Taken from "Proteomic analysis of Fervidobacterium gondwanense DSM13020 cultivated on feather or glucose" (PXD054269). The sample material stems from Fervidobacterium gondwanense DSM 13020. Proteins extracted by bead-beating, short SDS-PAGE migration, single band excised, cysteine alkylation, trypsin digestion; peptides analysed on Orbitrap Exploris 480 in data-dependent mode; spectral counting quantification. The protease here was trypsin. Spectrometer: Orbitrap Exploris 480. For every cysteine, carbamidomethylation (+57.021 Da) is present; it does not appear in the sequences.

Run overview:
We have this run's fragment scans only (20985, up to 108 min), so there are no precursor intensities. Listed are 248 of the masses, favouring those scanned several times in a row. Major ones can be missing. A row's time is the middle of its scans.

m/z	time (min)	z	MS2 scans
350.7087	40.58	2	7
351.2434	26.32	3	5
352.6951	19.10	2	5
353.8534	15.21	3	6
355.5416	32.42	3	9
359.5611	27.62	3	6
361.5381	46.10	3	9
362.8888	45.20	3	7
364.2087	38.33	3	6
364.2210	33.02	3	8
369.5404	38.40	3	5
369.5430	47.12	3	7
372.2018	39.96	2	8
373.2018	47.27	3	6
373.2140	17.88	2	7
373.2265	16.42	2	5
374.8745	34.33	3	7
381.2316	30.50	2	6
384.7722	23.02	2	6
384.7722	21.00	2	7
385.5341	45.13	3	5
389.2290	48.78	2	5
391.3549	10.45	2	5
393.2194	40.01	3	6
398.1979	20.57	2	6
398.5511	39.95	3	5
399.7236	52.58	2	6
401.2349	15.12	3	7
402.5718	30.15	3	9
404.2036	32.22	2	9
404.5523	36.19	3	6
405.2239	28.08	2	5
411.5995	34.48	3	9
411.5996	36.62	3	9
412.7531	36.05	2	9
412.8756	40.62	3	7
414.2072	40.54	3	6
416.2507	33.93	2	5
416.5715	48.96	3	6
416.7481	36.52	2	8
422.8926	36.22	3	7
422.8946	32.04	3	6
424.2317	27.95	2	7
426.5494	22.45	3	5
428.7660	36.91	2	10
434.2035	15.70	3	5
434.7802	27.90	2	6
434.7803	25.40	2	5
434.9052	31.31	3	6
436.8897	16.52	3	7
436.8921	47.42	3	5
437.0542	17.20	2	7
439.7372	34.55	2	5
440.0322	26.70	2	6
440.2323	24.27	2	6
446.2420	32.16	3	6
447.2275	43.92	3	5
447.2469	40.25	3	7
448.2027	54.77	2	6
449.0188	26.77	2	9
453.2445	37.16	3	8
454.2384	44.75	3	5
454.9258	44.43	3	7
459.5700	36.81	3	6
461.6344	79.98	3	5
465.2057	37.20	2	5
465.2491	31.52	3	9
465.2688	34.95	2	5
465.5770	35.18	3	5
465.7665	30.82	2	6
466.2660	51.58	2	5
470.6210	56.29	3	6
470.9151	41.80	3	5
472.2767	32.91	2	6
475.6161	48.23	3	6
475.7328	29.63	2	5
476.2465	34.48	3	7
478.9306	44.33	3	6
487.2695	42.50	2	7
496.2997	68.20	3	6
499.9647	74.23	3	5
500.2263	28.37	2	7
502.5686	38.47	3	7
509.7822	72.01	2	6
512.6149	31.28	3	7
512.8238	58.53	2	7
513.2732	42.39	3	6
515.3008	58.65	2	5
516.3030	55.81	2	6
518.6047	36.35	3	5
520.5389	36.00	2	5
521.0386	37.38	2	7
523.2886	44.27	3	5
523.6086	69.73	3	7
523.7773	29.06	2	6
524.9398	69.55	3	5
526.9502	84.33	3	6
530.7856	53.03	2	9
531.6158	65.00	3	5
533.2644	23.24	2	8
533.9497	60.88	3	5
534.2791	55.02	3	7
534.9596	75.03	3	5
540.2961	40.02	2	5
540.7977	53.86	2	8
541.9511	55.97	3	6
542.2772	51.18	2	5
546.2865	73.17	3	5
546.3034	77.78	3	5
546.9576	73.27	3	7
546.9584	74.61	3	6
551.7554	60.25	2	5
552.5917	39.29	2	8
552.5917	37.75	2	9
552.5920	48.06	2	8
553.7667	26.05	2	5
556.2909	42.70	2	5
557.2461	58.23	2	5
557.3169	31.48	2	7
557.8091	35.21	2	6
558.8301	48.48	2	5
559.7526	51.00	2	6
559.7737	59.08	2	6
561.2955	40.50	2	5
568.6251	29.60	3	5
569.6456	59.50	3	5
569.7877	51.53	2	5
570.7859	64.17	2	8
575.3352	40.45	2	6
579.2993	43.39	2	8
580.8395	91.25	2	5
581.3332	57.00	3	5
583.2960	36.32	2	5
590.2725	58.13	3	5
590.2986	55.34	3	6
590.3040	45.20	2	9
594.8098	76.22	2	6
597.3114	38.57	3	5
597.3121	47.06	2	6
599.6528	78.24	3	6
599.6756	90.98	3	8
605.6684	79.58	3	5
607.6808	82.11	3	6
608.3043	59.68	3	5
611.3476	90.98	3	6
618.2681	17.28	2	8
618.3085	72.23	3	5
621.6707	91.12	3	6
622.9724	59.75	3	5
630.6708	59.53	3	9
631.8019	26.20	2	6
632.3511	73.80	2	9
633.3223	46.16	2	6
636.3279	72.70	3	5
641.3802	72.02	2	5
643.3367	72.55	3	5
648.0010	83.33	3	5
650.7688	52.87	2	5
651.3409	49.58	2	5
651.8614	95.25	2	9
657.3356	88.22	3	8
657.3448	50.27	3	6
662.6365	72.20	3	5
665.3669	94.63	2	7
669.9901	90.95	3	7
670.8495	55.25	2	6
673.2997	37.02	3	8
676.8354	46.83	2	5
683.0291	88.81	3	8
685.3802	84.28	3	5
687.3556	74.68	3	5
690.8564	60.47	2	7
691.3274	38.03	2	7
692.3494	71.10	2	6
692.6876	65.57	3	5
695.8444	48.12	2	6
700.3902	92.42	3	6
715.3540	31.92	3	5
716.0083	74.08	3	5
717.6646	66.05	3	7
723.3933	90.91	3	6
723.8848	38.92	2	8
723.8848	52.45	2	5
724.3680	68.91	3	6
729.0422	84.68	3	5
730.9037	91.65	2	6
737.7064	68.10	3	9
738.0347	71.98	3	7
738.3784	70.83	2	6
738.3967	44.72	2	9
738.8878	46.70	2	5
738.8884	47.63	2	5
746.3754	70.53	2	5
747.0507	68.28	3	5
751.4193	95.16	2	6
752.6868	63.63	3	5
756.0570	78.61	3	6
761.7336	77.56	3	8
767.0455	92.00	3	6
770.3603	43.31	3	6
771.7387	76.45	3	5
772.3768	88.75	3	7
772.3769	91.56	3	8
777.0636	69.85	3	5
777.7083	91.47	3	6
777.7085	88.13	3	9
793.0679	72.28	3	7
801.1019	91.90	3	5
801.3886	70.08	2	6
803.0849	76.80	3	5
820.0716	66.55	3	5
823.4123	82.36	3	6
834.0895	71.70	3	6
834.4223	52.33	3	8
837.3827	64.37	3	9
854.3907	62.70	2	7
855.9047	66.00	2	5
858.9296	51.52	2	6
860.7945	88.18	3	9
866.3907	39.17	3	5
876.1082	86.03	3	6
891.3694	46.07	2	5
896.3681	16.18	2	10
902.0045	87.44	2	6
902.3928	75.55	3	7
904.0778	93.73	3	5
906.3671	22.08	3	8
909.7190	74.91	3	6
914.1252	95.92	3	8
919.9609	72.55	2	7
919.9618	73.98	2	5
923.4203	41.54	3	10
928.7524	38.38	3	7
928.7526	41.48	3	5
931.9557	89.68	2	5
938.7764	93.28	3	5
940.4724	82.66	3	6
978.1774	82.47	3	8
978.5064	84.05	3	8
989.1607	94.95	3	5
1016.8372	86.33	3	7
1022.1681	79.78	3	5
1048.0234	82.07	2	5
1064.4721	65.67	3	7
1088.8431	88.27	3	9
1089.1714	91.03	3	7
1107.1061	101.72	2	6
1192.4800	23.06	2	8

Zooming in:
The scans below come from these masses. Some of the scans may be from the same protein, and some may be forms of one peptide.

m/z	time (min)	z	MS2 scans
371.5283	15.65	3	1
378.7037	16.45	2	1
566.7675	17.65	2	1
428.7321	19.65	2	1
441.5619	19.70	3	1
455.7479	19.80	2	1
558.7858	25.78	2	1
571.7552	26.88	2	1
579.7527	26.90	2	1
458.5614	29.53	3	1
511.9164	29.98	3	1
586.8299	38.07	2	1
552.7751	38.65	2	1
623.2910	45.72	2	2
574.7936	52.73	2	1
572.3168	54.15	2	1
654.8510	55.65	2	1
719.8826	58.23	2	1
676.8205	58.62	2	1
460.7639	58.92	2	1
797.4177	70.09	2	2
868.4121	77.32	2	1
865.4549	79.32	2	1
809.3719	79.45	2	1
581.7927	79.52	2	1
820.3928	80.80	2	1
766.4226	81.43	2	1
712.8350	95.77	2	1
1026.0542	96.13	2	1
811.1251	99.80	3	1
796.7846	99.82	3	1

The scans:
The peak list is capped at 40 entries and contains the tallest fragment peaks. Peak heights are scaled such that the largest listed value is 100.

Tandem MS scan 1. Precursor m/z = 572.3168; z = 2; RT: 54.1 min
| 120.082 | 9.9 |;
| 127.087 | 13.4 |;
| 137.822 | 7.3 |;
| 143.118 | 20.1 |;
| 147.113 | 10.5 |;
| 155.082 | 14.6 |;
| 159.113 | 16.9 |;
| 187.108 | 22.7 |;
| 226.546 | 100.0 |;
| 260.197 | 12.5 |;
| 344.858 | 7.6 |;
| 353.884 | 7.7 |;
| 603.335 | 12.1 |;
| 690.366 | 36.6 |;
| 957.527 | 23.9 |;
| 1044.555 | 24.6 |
Rank 1: VSGPLSVDELK [0.99]
From: Oligoendopeptidase, pepF/M3 family (SAMN02745226_01250, A0A1M7SUY4)
Annotated peaks:
  690.366 y6+
  1044.555 y10+
  957.527 y9+
  187.108 b2+
  159.113 a2+
  155.082 int GP
  127.087 int GP-CO
  260.197 y2+
  603.335 y5+
  147.113 y1+

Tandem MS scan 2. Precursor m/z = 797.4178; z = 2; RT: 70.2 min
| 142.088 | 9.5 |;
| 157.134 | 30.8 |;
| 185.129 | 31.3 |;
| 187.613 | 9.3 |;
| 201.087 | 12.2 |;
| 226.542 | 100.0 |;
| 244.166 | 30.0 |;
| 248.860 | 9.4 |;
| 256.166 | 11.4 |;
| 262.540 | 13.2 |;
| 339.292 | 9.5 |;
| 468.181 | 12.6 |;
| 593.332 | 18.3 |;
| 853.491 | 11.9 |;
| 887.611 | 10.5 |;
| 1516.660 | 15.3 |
Rank 1: ALAENNQFLTTFPK [0.90]
From: L-glutamine synthetase (SAMN02745226_01613, A0A1M7T6R9)
Annotated peaks:
  185.129 b2+
  157.134 a2+
  244.166 y2+
  593.332 y5+
  256.166 b3+

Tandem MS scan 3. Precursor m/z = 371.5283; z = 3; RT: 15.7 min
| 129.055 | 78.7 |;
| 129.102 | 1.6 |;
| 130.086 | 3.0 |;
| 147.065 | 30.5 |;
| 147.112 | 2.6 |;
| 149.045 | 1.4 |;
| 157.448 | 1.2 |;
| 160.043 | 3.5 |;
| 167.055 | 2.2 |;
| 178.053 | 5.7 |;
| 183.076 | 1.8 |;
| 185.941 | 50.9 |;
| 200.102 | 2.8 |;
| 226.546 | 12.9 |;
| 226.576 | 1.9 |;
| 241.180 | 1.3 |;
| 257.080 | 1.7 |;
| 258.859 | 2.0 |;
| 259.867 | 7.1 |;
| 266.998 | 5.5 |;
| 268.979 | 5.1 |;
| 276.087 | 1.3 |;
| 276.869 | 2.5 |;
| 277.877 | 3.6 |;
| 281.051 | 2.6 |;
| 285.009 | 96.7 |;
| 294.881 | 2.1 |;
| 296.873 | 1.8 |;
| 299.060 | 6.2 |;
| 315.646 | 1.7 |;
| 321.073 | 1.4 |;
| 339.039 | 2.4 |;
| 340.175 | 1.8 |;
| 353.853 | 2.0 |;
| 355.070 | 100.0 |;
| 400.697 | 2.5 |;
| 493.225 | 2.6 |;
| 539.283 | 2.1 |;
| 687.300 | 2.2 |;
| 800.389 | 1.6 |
Rank 1: AQILGHSDGSK [0.90]
From: Oligoendopeptidase, pepF/M3 family (SAMN02745226_01250, A0A1M7SUY4)
Annotated peaks:
  130.086 y1-NH3+
  200.102 b2+
  493.225 y5+
  147.112 y1+
  400.697 y8++
  687.300 y7+
  183.076 b2-NH3+
  315.646 y6++
  129.102 y1-H2O+
  800.389 y8+

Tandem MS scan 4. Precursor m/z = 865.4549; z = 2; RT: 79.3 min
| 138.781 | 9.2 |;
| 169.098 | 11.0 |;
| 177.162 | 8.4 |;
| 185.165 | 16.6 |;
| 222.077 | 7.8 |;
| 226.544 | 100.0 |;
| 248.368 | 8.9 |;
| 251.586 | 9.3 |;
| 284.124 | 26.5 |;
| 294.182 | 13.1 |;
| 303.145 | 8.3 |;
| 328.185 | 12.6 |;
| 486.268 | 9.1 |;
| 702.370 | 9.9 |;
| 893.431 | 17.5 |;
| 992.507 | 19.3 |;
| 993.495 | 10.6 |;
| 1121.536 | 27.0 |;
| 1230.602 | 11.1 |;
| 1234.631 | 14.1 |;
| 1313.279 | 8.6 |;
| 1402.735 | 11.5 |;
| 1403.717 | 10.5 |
Rank 1: VIDPAIEVDGDNVVFK [0.90]
From: Peptide/nickel transport system substrate-binding protein (SAMN02745226_00292, A0A1M7RX60)
Annotated peaks:
  1121.536 y10+
  284.124 int DPA
  992.507 y9+
  893.431 y8+
  185.165 a2+
  1234.631 y11+
  294.182 y2+
  328.185 b3+
  1402.735 y13+

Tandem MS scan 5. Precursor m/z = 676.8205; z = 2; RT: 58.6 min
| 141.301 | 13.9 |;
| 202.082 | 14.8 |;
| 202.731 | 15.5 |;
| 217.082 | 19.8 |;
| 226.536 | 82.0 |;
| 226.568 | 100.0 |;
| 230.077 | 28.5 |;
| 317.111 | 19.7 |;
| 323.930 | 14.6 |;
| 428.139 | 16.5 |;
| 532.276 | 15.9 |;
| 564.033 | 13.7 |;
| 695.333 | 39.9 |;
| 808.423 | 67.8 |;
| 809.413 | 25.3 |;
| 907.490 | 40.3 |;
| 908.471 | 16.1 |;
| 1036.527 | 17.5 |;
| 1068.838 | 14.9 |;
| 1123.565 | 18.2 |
Rank 1: DNSEVLYIEDR [0.99]
From: Putative esterase (SAMN02745226_00793, A0A1M7SDQ8)
Annotated peaks:
  808.423 y6+
  907.490 y7+
  695.333 y5+
  230.077 b2+
  217.082 int SE
  317.111 b3+
  1123.565 y9+
  1036.527 y8+
  428.139 b4-H2O+
  532.276 y4+
  202.082 a2+

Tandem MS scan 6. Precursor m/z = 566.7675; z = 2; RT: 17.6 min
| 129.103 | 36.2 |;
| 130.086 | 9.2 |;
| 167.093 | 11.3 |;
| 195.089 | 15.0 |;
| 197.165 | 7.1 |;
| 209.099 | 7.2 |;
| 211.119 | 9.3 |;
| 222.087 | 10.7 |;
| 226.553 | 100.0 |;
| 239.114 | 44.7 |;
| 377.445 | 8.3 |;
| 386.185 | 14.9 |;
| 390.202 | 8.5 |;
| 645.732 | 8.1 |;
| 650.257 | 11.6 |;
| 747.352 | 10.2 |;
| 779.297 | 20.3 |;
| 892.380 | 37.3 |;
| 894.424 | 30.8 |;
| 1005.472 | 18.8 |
Rank 1: THFIEDNEK [0.90]
From: Glutamine-dependent NAD(+) synthetase (nadE, A0A1M7TBZ1)
Annotated peaks:
  239.114 b2+
  129.103 y1-H2O+
  894.424 y7+
  386.185 b3+
  747.352 y6+
  211.119 a2+
  130.086 y1-NH3+
  390.202 y3+

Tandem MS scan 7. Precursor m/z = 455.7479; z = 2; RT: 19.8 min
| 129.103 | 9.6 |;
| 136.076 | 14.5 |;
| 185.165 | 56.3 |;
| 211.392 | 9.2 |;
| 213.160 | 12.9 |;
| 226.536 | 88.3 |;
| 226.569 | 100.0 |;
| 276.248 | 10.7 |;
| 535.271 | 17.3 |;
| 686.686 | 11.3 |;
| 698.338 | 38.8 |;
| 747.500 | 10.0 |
Rank 1: VIYTDTAK [0.90]
From: Formate--tetrahydrofolate ligase (fhs, A0A1M7TD62)
Annotated peaks:
  185.165 a2+
  698.338 y6+
  535.271 y5+
  136.076 imm(Y)
  213.160 b2+
  129.103 y1-H2O+

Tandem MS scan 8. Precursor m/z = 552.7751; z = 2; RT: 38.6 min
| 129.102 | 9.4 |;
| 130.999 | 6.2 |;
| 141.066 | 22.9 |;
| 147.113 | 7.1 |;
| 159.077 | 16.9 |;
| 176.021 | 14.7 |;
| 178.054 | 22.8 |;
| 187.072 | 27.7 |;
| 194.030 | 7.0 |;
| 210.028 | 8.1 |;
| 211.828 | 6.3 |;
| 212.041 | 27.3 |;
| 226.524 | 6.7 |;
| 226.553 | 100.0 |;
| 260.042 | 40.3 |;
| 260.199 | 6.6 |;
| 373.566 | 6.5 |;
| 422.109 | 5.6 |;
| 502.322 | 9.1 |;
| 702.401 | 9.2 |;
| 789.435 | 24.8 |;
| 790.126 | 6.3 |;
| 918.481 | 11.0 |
Rank 1: ADESAEELIK [0.99]
From: Putative esterase (SAMN02745226_00793, A0A1M7SDQ8)
Annotated peaks:
  187.072 b2+
  789.435 y7+
  159.077 a2+
  918.481 y8+
  129.102 y1-H2O+
  702.401 y6+
  502.322 y4+
  147.113 y1+
  260.199 y2+

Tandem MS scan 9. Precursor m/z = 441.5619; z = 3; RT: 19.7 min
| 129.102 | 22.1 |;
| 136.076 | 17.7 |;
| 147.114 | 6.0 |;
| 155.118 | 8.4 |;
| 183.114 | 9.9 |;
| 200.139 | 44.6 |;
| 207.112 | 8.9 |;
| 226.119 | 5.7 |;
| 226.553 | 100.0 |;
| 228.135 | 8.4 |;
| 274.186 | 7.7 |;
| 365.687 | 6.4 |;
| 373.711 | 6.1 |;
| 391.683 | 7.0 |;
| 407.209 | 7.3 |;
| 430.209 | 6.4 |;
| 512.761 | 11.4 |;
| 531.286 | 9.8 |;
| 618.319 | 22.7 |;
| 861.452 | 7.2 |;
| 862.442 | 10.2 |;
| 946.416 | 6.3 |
Rank 1: NLAYDKSQEVR [0.99]
From: Oligoendopeptidase, pepF/M3 family (SAMN02745226_01250, A0A1M7SUY4)
Annotated peaks:
  200.139 a2+
  618.319 y5+
  136.076 imm(Y)
  512.761 y8++
  531.286 y4+
  228.135 b2+
  274.186 y2+
  861.452 y7+
  373.711 y6++

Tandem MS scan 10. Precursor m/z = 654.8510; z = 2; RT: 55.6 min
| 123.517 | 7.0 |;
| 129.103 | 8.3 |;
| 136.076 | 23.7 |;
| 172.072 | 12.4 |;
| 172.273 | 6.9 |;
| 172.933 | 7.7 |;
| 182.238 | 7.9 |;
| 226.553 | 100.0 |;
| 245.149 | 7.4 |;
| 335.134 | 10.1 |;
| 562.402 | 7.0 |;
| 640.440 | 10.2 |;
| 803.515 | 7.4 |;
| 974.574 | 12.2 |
Rank 1: NGYGNYPVIIAK [0.90]
From: Formate--tetrahydrofolate ligase (fhs, A0A1M7TD62)
Annotated peaks:
  136.076 imm(Y)
  172.072 b2+
  974.574 y9+
  640.440 y6+
  335.134 b3+
  129.103 y1-H2O+
  803.515 y7+

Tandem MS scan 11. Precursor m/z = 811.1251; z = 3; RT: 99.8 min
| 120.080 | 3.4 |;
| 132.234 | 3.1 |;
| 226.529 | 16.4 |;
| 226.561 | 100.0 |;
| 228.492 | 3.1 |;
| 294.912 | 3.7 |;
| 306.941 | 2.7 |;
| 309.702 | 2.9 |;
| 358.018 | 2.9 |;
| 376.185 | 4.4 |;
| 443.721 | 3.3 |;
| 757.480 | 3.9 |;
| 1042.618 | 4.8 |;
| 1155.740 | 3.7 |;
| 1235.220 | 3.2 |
Rank 1: FLDFVAPTGNLTIDAVVLVASIR [0.60]; alternatively something unlisted [0.40]
From: Formate--tetrahydrofolate ligase (fhs, A0A1M7TD62), if the peptide is right
Annotated peaks:
  1042.618 y10+
  376.185 b3+
  757.480 y7+
  120.080 imm(F)

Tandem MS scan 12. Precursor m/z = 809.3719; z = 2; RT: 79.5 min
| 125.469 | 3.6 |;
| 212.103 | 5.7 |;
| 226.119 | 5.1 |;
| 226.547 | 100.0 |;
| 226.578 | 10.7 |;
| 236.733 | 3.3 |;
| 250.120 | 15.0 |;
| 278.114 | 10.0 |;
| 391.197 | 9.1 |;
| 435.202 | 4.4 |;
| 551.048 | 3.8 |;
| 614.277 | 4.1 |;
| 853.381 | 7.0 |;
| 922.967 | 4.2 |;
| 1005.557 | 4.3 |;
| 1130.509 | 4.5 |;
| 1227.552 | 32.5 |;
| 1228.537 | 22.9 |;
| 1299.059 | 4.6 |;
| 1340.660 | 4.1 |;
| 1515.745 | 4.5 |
Rank 1: NYLPNYGVFDEMR [0.90]
From: Glutamine-dependent NAD(+) synthetase (nadE, A0A1M7TBZ1)
Annotated peaks:
  1227.552 y10+
  250.120 a2+
  278.114 b2+
  391.197 b3+
  853.381 y7+
  435.202 y3+
  614.277 y10++

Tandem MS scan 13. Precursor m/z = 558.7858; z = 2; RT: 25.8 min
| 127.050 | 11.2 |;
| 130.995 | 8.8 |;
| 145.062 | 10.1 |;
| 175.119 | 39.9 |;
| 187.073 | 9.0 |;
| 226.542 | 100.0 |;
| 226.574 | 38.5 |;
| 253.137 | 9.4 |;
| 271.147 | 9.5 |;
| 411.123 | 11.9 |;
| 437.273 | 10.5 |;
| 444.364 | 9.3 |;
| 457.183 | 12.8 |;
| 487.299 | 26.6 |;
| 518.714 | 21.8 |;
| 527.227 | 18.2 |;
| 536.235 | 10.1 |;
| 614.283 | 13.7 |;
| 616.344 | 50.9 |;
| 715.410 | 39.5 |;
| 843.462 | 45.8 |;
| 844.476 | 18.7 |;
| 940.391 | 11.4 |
Rank 1: GSEGAVELAQR [0.99]
From: Formate--tetrahydrofolate ligase (fhs, A0A1M7TD62)
Annotated peaks:
  616.344 y5+
  843.462 y8+
  175.119 y1+
  715.410 y6+
  487.299 y4+
  127.050 b2-H2O+
  145.062 b2+
  187.073 int EG

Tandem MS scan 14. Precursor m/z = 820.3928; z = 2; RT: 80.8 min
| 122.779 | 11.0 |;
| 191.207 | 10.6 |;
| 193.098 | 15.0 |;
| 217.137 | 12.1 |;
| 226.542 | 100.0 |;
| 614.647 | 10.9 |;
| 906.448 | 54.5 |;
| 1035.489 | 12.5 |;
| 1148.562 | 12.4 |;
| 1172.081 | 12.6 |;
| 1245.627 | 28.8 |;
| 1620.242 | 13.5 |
Rank 1: GYSSPLEPMLFENR [0.90]
From: Oligoendopeptidase, pepF/M3 family (SAMN02745226_01250, A0A1M7SUY4)
Annotated peaks:
  906.448 y7+
  1245.627 y10+
  193.098 a2+
  1035.489 y8+
  1148.562 y9+

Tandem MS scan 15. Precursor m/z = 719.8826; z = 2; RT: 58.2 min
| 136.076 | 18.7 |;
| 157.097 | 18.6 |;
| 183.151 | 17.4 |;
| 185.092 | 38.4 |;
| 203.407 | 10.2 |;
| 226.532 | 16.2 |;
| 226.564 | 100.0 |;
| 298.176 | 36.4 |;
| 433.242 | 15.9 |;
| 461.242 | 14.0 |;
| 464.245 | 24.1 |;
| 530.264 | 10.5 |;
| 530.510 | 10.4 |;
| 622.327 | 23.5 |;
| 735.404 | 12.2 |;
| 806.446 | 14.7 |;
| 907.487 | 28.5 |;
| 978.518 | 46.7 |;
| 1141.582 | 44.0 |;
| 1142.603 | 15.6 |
Rank 1: SPLYATAIGTGPYK [0.99]
From: Peptide/nickel transport system substrate-binding protein (SAMN02745226_00292, A0A1M7RX60)
Annotated peaks:
  978.518 y10+
  1141.582 y11+
  185.092 b2+
  298.176 b3+
  907.487 y9+
  464.245 y4+
  622.327 y6+
  136.076 imm(Y)
  157.097 a2+
  433.242 a4+
  806.446 y8+
  461.242 b4+
  735.404 y7+

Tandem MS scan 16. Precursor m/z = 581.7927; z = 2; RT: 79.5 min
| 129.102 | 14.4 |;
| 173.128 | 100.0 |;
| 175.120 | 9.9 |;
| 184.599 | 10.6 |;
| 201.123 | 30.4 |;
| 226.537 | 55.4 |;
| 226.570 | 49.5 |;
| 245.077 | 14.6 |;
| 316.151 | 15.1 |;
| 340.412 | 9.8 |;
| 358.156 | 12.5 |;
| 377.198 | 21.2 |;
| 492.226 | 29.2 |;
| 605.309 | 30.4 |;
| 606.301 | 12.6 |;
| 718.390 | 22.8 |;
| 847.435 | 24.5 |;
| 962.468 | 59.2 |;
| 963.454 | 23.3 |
Rank 1: SLDELIDMAR [0.99]
From: Peptide/nickel transport system substrate-binding protein (SAMN02745226_00292, A0A1M7RX60)
Annotated peaks:
  173.128 a2+
  962.468 y8+
  201.123 b2+
  605.309 y5+
  492.226 y4+
  847.435 y7+
  718.390 y6+
  377.198 y3+
  316.151 b3+
  245.077 int DE
  175.120 y1+

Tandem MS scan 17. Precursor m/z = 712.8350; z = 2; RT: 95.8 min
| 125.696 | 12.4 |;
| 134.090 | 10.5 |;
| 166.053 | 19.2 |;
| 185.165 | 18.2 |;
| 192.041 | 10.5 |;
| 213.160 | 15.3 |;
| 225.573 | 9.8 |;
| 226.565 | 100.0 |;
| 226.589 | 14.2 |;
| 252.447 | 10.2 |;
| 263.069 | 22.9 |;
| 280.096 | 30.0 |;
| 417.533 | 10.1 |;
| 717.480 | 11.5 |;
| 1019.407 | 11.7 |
Rank 1: VIEEAVDEFLNM(ox) [0.90]
From: Oligoendopeptidase, pepF/M3 family (SAMN02745226_01250, A0A1M7SUY4)
Annotated peaks:
  280.096 y2+
  263.069 y2-NH3+
  166.053 y1+
  185.165 a2+
  213.160 b2+

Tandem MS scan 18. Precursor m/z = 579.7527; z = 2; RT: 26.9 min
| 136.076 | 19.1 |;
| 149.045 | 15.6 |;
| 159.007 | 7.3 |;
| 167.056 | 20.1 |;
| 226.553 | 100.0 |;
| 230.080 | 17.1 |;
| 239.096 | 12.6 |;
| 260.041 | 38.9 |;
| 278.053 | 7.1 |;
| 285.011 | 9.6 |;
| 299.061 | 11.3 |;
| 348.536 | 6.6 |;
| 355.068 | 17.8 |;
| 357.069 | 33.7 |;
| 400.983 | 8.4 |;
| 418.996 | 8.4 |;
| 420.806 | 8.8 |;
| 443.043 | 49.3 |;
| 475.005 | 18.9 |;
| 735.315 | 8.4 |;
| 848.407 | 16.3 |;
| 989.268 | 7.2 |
Rank 1: YM(ox)LSENEEK [0.90]
From: Oligoendopeptidase, pepF/M3 family (SAMN02745226_01250, A0A1M7SUY4)
Annotated peaks:
  136.076 imm(Y)
  848.407 y7+
  735.315 y6+

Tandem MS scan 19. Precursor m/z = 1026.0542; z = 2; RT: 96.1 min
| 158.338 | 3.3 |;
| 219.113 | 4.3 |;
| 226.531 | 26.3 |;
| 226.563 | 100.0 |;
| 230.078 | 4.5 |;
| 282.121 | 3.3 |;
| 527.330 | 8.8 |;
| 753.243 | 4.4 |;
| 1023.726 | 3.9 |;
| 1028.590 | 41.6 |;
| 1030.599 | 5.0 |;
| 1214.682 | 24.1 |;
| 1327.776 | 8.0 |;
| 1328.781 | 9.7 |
Rank 1: FAIDNYISVPIYQPVGVR [0.90]
From: Peptide/nickel transport system substrate-binding protein (SAMN02745226_00292, A0A1M7RX60)
Annotated peaks:
  1028.590 y9+
  1214.682 y11+
  1328.781 y12+ iso1
  527.330 y5+
  1327.776 y12+
  219.113 b2+

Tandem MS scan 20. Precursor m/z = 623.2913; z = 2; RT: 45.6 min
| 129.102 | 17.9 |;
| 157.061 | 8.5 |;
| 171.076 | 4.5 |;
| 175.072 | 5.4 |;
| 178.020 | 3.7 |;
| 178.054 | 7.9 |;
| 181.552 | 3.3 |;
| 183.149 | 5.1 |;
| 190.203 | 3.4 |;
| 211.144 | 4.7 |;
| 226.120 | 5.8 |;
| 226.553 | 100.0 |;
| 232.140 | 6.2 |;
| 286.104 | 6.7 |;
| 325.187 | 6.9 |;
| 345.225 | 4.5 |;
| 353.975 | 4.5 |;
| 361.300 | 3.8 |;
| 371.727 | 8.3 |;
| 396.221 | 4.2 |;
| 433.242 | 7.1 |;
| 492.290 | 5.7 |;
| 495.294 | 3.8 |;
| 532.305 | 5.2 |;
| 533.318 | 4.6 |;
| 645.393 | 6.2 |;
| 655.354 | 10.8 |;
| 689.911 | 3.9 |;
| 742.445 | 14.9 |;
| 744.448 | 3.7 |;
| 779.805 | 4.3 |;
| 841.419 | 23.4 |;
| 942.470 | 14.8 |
Rank 1: SSETGEYFIGR [0.99]
From: L-glutamine synthetase (SAMN02745226_01613, A0A1M7T6R9)
Annotated peaks:
  841.419 y7+
  942.470 y8+
  655.354 y5+
  157.061 b2-H2O+
  286.104 b3-H2O+
  232.140 y2+
  492.290 y4+
  175.072 b2+
  345.225 y3+
Another precursor seems to contribute: KVPQVAVTSTNPLVTQGK, 3+, precursor 623.03. Ions: y4+ 433.242, y5+ 532.305, y6+ 645.393, y7+ 742.445

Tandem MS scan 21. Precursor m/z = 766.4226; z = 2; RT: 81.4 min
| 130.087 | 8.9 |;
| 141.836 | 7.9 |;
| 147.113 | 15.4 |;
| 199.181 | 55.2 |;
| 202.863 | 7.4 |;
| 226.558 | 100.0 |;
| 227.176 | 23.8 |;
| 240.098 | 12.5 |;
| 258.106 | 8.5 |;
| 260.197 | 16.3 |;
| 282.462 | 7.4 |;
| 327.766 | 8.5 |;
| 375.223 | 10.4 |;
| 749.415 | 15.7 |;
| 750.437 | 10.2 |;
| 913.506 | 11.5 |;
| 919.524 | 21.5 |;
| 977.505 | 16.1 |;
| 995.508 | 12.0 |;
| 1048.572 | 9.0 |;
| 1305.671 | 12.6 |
Rank 1: LIEQEGINFIDLK [0.99]
From: L-glutamine synthetase (SAMN02745226_01613, A0A1M7T6R9)
Annotated peaks:
  199.181 a2+
  227.176 b2+
  919.524 y8+
  260.197 y2+
  749.415 y6+
  147.113 y1+
  1305.671 y11+
  240.098 int EQ-H2O
  375.223 y3+
  1048.572 y9+
  130.087 y1-NH3+
  258.106 int EQ

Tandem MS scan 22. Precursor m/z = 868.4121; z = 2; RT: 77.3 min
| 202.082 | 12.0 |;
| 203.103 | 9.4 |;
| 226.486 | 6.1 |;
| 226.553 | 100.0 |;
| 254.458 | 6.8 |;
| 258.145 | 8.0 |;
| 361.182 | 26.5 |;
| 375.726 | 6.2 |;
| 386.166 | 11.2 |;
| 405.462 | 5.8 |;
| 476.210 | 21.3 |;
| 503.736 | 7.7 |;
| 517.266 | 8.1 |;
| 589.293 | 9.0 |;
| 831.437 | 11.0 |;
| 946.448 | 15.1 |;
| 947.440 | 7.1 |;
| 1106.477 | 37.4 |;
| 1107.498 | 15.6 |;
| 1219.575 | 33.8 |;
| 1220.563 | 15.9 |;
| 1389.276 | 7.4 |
Rank 1: TTSNLLCDIELN(deam)GER [0.99]
From: Oligoendopeptidase, pepF/M3 family (SAMN02745226_01250, A0A1M7SUY4)
Annotated peaks:
  1106.477 y9+
  1219.575 y10+
  361.182 y3+
  476.210 y4+
  946.448 y8+
  202.082 int SN
  386.166 b4-H2O+
  831.437 y7+
  203.103 b2+
  589.293 y5+
  517.266 b5+

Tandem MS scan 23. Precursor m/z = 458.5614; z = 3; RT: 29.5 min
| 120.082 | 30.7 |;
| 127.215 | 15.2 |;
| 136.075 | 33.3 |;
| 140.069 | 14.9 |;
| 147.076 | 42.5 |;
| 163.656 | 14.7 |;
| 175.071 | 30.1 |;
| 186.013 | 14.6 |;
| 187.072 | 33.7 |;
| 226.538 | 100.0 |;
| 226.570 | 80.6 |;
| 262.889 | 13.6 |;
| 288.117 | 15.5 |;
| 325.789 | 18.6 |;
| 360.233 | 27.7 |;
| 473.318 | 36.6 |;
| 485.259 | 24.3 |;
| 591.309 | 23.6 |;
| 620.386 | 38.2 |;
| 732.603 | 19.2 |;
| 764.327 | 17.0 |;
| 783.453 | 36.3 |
Against scan 20, the neutral mass is about 128.09 Da heavier. Shared peaks include that scan's b2+. Moved by the same mass: that scan's y2+ to 360.233 (y3+ here), y3+ to 473.318 (y4+ here), y4+ to 620.386 (y5+ here), y5+ to 783.453 (y6+ here).
Rank 1: SSETGEYFIGRK [0.99]
From: L-glutamine synthetase (SAMN02745226_01613, A0A1M7T6R9)
Annotated peaks:
  147.076 a2+
  620.386 y5+
  473.318 y4+
  783.453 y6+
  187.072 int GE
  136.075 imm(Y)
  120.082 imm(F)
  175.071 b2+
  360.233 y3+
  485.259 y8++
  288.117 int ETG

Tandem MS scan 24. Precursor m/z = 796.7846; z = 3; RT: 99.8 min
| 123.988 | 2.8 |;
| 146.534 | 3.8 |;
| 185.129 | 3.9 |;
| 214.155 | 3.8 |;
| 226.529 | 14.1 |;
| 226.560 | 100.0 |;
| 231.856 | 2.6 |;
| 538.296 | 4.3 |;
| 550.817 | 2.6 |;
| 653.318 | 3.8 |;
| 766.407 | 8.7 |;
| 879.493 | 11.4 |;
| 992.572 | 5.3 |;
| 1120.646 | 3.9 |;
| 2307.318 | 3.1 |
Rank 1: LALLDKELSDAVQIIIDIYSR [0.90]
From: Oligoendopeptidase, pepF/M3 family (SAMN02745226_01250, A0A1M7SUY4)
Annotated peaks:
  879.493 y7+
  766.407 y6+
  992.572 y8+
  538.296 y4+
  185.129 b2+
  1120.646 y9+
  653.318 y5+

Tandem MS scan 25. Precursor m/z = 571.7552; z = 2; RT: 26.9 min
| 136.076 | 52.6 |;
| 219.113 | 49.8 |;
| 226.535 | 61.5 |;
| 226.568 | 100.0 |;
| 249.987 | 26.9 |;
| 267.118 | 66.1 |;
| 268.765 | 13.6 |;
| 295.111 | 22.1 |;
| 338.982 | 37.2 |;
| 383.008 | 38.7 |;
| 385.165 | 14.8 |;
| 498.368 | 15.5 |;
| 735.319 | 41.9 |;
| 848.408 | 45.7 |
Rank 1: YMLSENEEK [0.90]
From: Oligoendopeptidase, pepF/M3 family (SAMN02745226_01250, A0A1M7SUY4)
Annotated peaks:
  267.118 a2+
  136.076 imm(Y)
  848.408 y7+
  735.319 y6+
  295.111 b2+

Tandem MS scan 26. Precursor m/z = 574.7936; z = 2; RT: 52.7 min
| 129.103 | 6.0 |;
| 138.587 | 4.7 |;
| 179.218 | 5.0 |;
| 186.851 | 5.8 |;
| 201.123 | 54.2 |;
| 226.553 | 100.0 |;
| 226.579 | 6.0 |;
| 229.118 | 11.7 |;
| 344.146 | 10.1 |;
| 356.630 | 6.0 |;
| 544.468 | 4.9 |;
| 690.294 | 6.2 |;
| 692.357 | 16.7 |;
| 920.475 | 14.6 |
Rank 1: DLDISNIGSSK [0.90]
From: Oligoendopeptidase, pepF/M3 family (SAMN02745226_01250, A0A1M7SUY4)
Annotated peaks:
  201.123 a2+
  692.357 y7+
  920.475 y9+
  229.118 b2+
  344.146 b3+
  129.103 y1-H2O+

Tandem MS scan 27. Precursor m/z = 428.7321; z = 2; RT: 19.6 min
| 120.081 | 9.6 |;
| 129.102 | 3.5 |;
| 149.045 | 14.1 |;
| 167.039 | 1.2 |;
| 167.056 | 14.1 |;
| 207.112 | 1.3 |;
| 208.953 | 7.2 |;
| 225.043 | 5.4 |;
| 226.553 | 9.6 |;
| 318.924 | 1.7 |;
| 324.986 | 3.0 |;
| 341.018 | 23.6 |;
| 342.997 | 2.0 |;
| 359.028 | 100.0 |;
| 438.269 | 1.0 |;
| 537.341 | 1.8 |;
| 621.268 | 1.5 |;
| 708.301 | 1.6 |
Rank 1: DGFVYKK [0.90]
From: Putative esterase (SAMN02745226_00793, A0A1M7SDQ8)
Annotated peaks:
  120.081 imm(F)
  129.102 y1-H2O+
  537.341 y4+
  438.269 y3+

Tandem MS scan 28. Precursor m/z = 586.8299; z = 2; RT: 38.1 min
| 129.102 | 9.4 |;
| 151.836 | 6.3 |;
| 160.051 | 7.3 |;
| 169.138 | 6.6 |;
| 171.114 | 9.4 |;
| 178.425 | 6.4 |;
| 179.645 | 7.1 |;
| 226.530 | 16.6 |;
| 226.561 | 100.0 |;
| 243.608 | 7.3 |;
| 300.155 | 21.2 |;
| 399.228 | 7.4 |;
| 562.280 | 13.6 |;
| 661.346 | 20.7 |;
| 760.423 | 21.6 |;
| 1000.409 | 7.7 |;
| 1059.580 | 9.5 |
Rank 1: IGEIVVAQSEK [0.99]
From: Formate--tetrahydrofolate ligase (fhs, A0A1M7TD62)
Annotated peaks:
  760.423 y7+
  300.155 b3+
  661.346 y6+
  562.280 y5+
  1059.580 y10+
  171.114 b2+
  129.102 y1-H2O+
  399.228 int GEIV

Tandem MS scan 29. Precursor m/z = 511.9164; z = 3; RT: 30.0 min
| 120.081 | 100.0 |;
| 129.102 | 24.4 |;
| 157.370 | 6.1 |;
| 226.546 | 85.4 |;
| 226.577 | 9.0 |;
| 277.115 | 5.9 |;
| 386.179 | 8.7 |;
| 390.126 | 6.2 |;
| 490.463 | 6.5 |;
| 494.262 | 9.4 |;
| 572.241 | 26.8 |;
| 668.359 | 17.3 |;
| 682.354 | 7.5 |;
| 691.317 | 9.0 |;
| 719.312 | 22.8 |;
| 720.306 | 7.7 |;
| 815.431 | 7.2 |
Rank 1: RNDEGFFETYKK [0.90]
From: Oligoendopeptidase, pepF/M3 family (SAMN02745226_01250, A0A1M7SUY4)
Annotated peaks:
  120.081 imm(F)
  572.241 b5+
  129.102 y1-H2O+
  719.312 b6+
  668.359 y5+
  691.317 a6+
  386.179 b3+
  815.431 y6+

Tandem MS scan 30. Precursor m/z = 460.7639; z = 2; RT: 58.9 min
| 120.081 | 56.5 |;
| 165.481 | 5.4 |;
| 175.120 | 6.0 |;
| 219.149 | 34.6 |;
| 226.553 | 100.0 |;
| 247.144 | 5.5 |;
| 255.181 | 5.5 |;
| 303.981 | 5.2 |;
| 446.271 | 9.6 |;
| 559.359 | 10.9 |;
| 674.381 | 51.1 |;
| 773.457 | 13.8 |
Rank 1: FVDLSLAR [0.99]
From: Oligoendopeptidase, pepF/M3 family (SAMN02745226_01250, A0A1M7SUY4)
Annotated peaks:
  120.081 imm(F)
  674.381 y6+
  219.149 a2+
  773.457 y7+
  559.359 y5+
  446.271 y4+
  175.120 y1+
  247.144 b2+

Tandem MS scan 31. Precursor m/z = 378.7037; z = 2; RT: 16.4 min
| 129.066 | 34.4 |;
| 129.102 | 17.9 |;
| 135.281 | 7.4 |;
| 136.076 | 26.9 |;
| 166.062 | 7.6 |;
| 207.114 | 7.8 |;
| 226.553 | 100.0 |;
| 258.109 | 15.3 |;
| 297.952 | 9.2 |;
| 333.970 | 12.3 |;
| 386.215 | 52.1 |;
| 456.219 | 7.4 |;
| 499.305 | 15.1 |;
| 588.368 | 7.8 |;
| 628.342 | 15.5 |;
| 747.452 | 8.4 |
Rank 1: QEIGGPR [0.55]; alternatively GAEIPNR [0.20]; alternatively something unlisted [0.25]
Another sequence also explains some of the peaks.
Annotated peaks for the leading candidate:
  386.215 y4+
  628.342 y6+
  258.109 b2+
  499.305 y5+

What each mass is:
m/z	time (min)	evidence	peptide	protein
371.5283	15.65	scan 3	AQILGHSDGSK	Oligoendopeptidase, pepF/M3 family (A0A1M7SUY4)
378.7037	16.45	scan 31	QEIGGPR (uncertain)	-
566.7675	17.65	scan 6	THFIEDNEK	nadE
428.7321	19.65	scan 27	DGFVYKK	Putative esterase (A0A1M7SDQ8)
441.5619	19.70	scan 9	NLAYDKSQEVR	Oligoendopeptidase, pepF/M3 family (A0A1M7SUY4)
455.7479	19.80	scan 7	VIYTDTAK	fhs
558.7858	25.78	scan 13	GSEGAVELAQR	fhs
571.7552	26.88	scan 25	YMLSENEEK	Oligoendopeptidase, pepF/M3 family (A0A1M7SUY4)
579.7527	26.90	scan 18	YM(ox)LSENEEK	Oligoendopeptidase, pepF/M3 family (A0A1M7SUY4)
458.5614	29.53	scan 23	SSETGEYFIGRK	L-glutamine synthetase (A0A1M7T6R9)
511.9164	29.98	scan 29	RNDEGFFETYKK	Oligoendopeptidase, pepF/M3 family (A0A1M7SUY4)
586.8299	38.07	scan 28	IGEIVVAQSEK	fhs
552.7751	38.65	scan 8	ADESAEELIK	Putative esterase (A0A1M7SDQ8)
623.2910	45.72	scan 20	SSETGEYFIGR	L-glutamine synthetase (A0A1M7T6R9)
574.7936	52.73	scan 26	DLDISNIGSSK	Oligoendopeptidase, pepF/M3 family (A0A1M7SUY4)
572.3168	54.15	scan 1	VSGPLSVDELK	Oligoendopeptidase, pepF/M3 family (A0A1M7SUY4)
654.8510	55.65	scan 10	NGYGNYPVIIAK	fhs
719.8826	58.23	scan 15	SPLYATAIGTGPYK	Peptide/nickel transport system substrate-binding protein (A0A1M7RX60)
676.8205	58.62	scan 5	DNSEVLYIEDR	Putative esterase (A0A1M7SDQ8)
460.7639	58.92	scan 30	FVDLSLAR	Oligoendopeptidase, pepF/M3 family (A0A1M7SUY4)
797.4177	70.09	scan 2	ALAENNQFLTTFPK	L-glutamine synthetase (A0A1M7T6R9)
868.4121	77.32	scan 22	TTSNLLCDIELN(deam)GER	Oligoendopeptidase, pepF/M3 family (A0A1M7SUY4)
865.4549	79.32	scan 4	VIDPAIEVDGDNVVFK	Peptide/nickel transport system substrate-binding protein (A0A1M7RX60)
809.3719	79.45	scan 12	NYLPNYGVFDEMR	nadE
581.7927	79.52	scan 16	SLDELIDMAR	Peptide/nickel transport system substrate-binding protein (A0A1M7RX60)
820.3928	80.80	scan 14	GYSSPLEPMLFENR	Oligoendopeptidase, pepF/M3 family (A0A1M7SUY4)
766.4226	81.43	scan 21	LIEQEGINFIDLK	L-glutamine synthetase (A0A1M7T6R9)
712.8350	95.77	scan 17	VIEEAVDEFLNM(ox)	Oligoendopeptidase, pepF/M3 family (A0A1M7SUY4)
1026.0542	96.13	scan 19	FAIDNYISVPIYQPVGVR	Peptide/nickel transport system substrate-binding protein (A0A1M7RX60)
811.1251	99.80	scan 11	FLDFVAPTGNLTIDAVVLVASIR (uncertain)	fhs, if the peptide is right
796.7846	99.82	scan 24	LALLDKELSDAVQIIIDIYSR	Oligoendopeptidase, pepF/M3 family (A0A1M7SUY4)

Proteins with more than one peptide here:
- Scans 1, 3, 9, 14, 17, 18, 22, 24, 25, 26, 29 and 30: 11 peptides of Oligoendopeptidase, pepF/M3 family (SAMN02745226_01250, A0A1M7SUY4). These scans cover residues 94-101, 110-120, 140-148, 168-182, 192-202, 239-252, 280-290, 433-453, 465-475, 532-543 and 576-587 of its 587 residues.
- Scans 2, 20, 21 and 23: 4 peptides of L-glutamine synthetase (SAMN02745226_01613, A0A1M7T6R9). These scans cover residues 9-21, 158-169 and 411-424 of its 456 residues.
- Scans 4, 15, 16 and 19: 4 peptides of Peptide/nickel transport system substrate-binding protein (SAMN02745226_00292, A0A1M7RX60). These scans cover residues 179-194, 245-258, 544-553 and 571-588 of its 615 residues.
- Scans 5, 8 and 27: 3 peptides of Putative esterase (SAMN02745226_00793, A0A1M7SDQ8). These scans cover residues 60-66, 191-200 and 349-359 of its 386 residues.
- Scans 6 and 12: 2 peptides of Glutamine-dependent NAD(+) synthetase (nadE, A0A1M7TBZ1). These scans cover residues 59-67 and 112-124 of its 582 residues.
- Scans 7, 10, 13 and 28: 4 peptides of Formate--tetrahydrofolate ligase (fhs, A0A1M7TD62). These scans cover residues 218-228, 408-418, 457-464 and 473-484 of its 552 residues. Scan 11 may belong here too.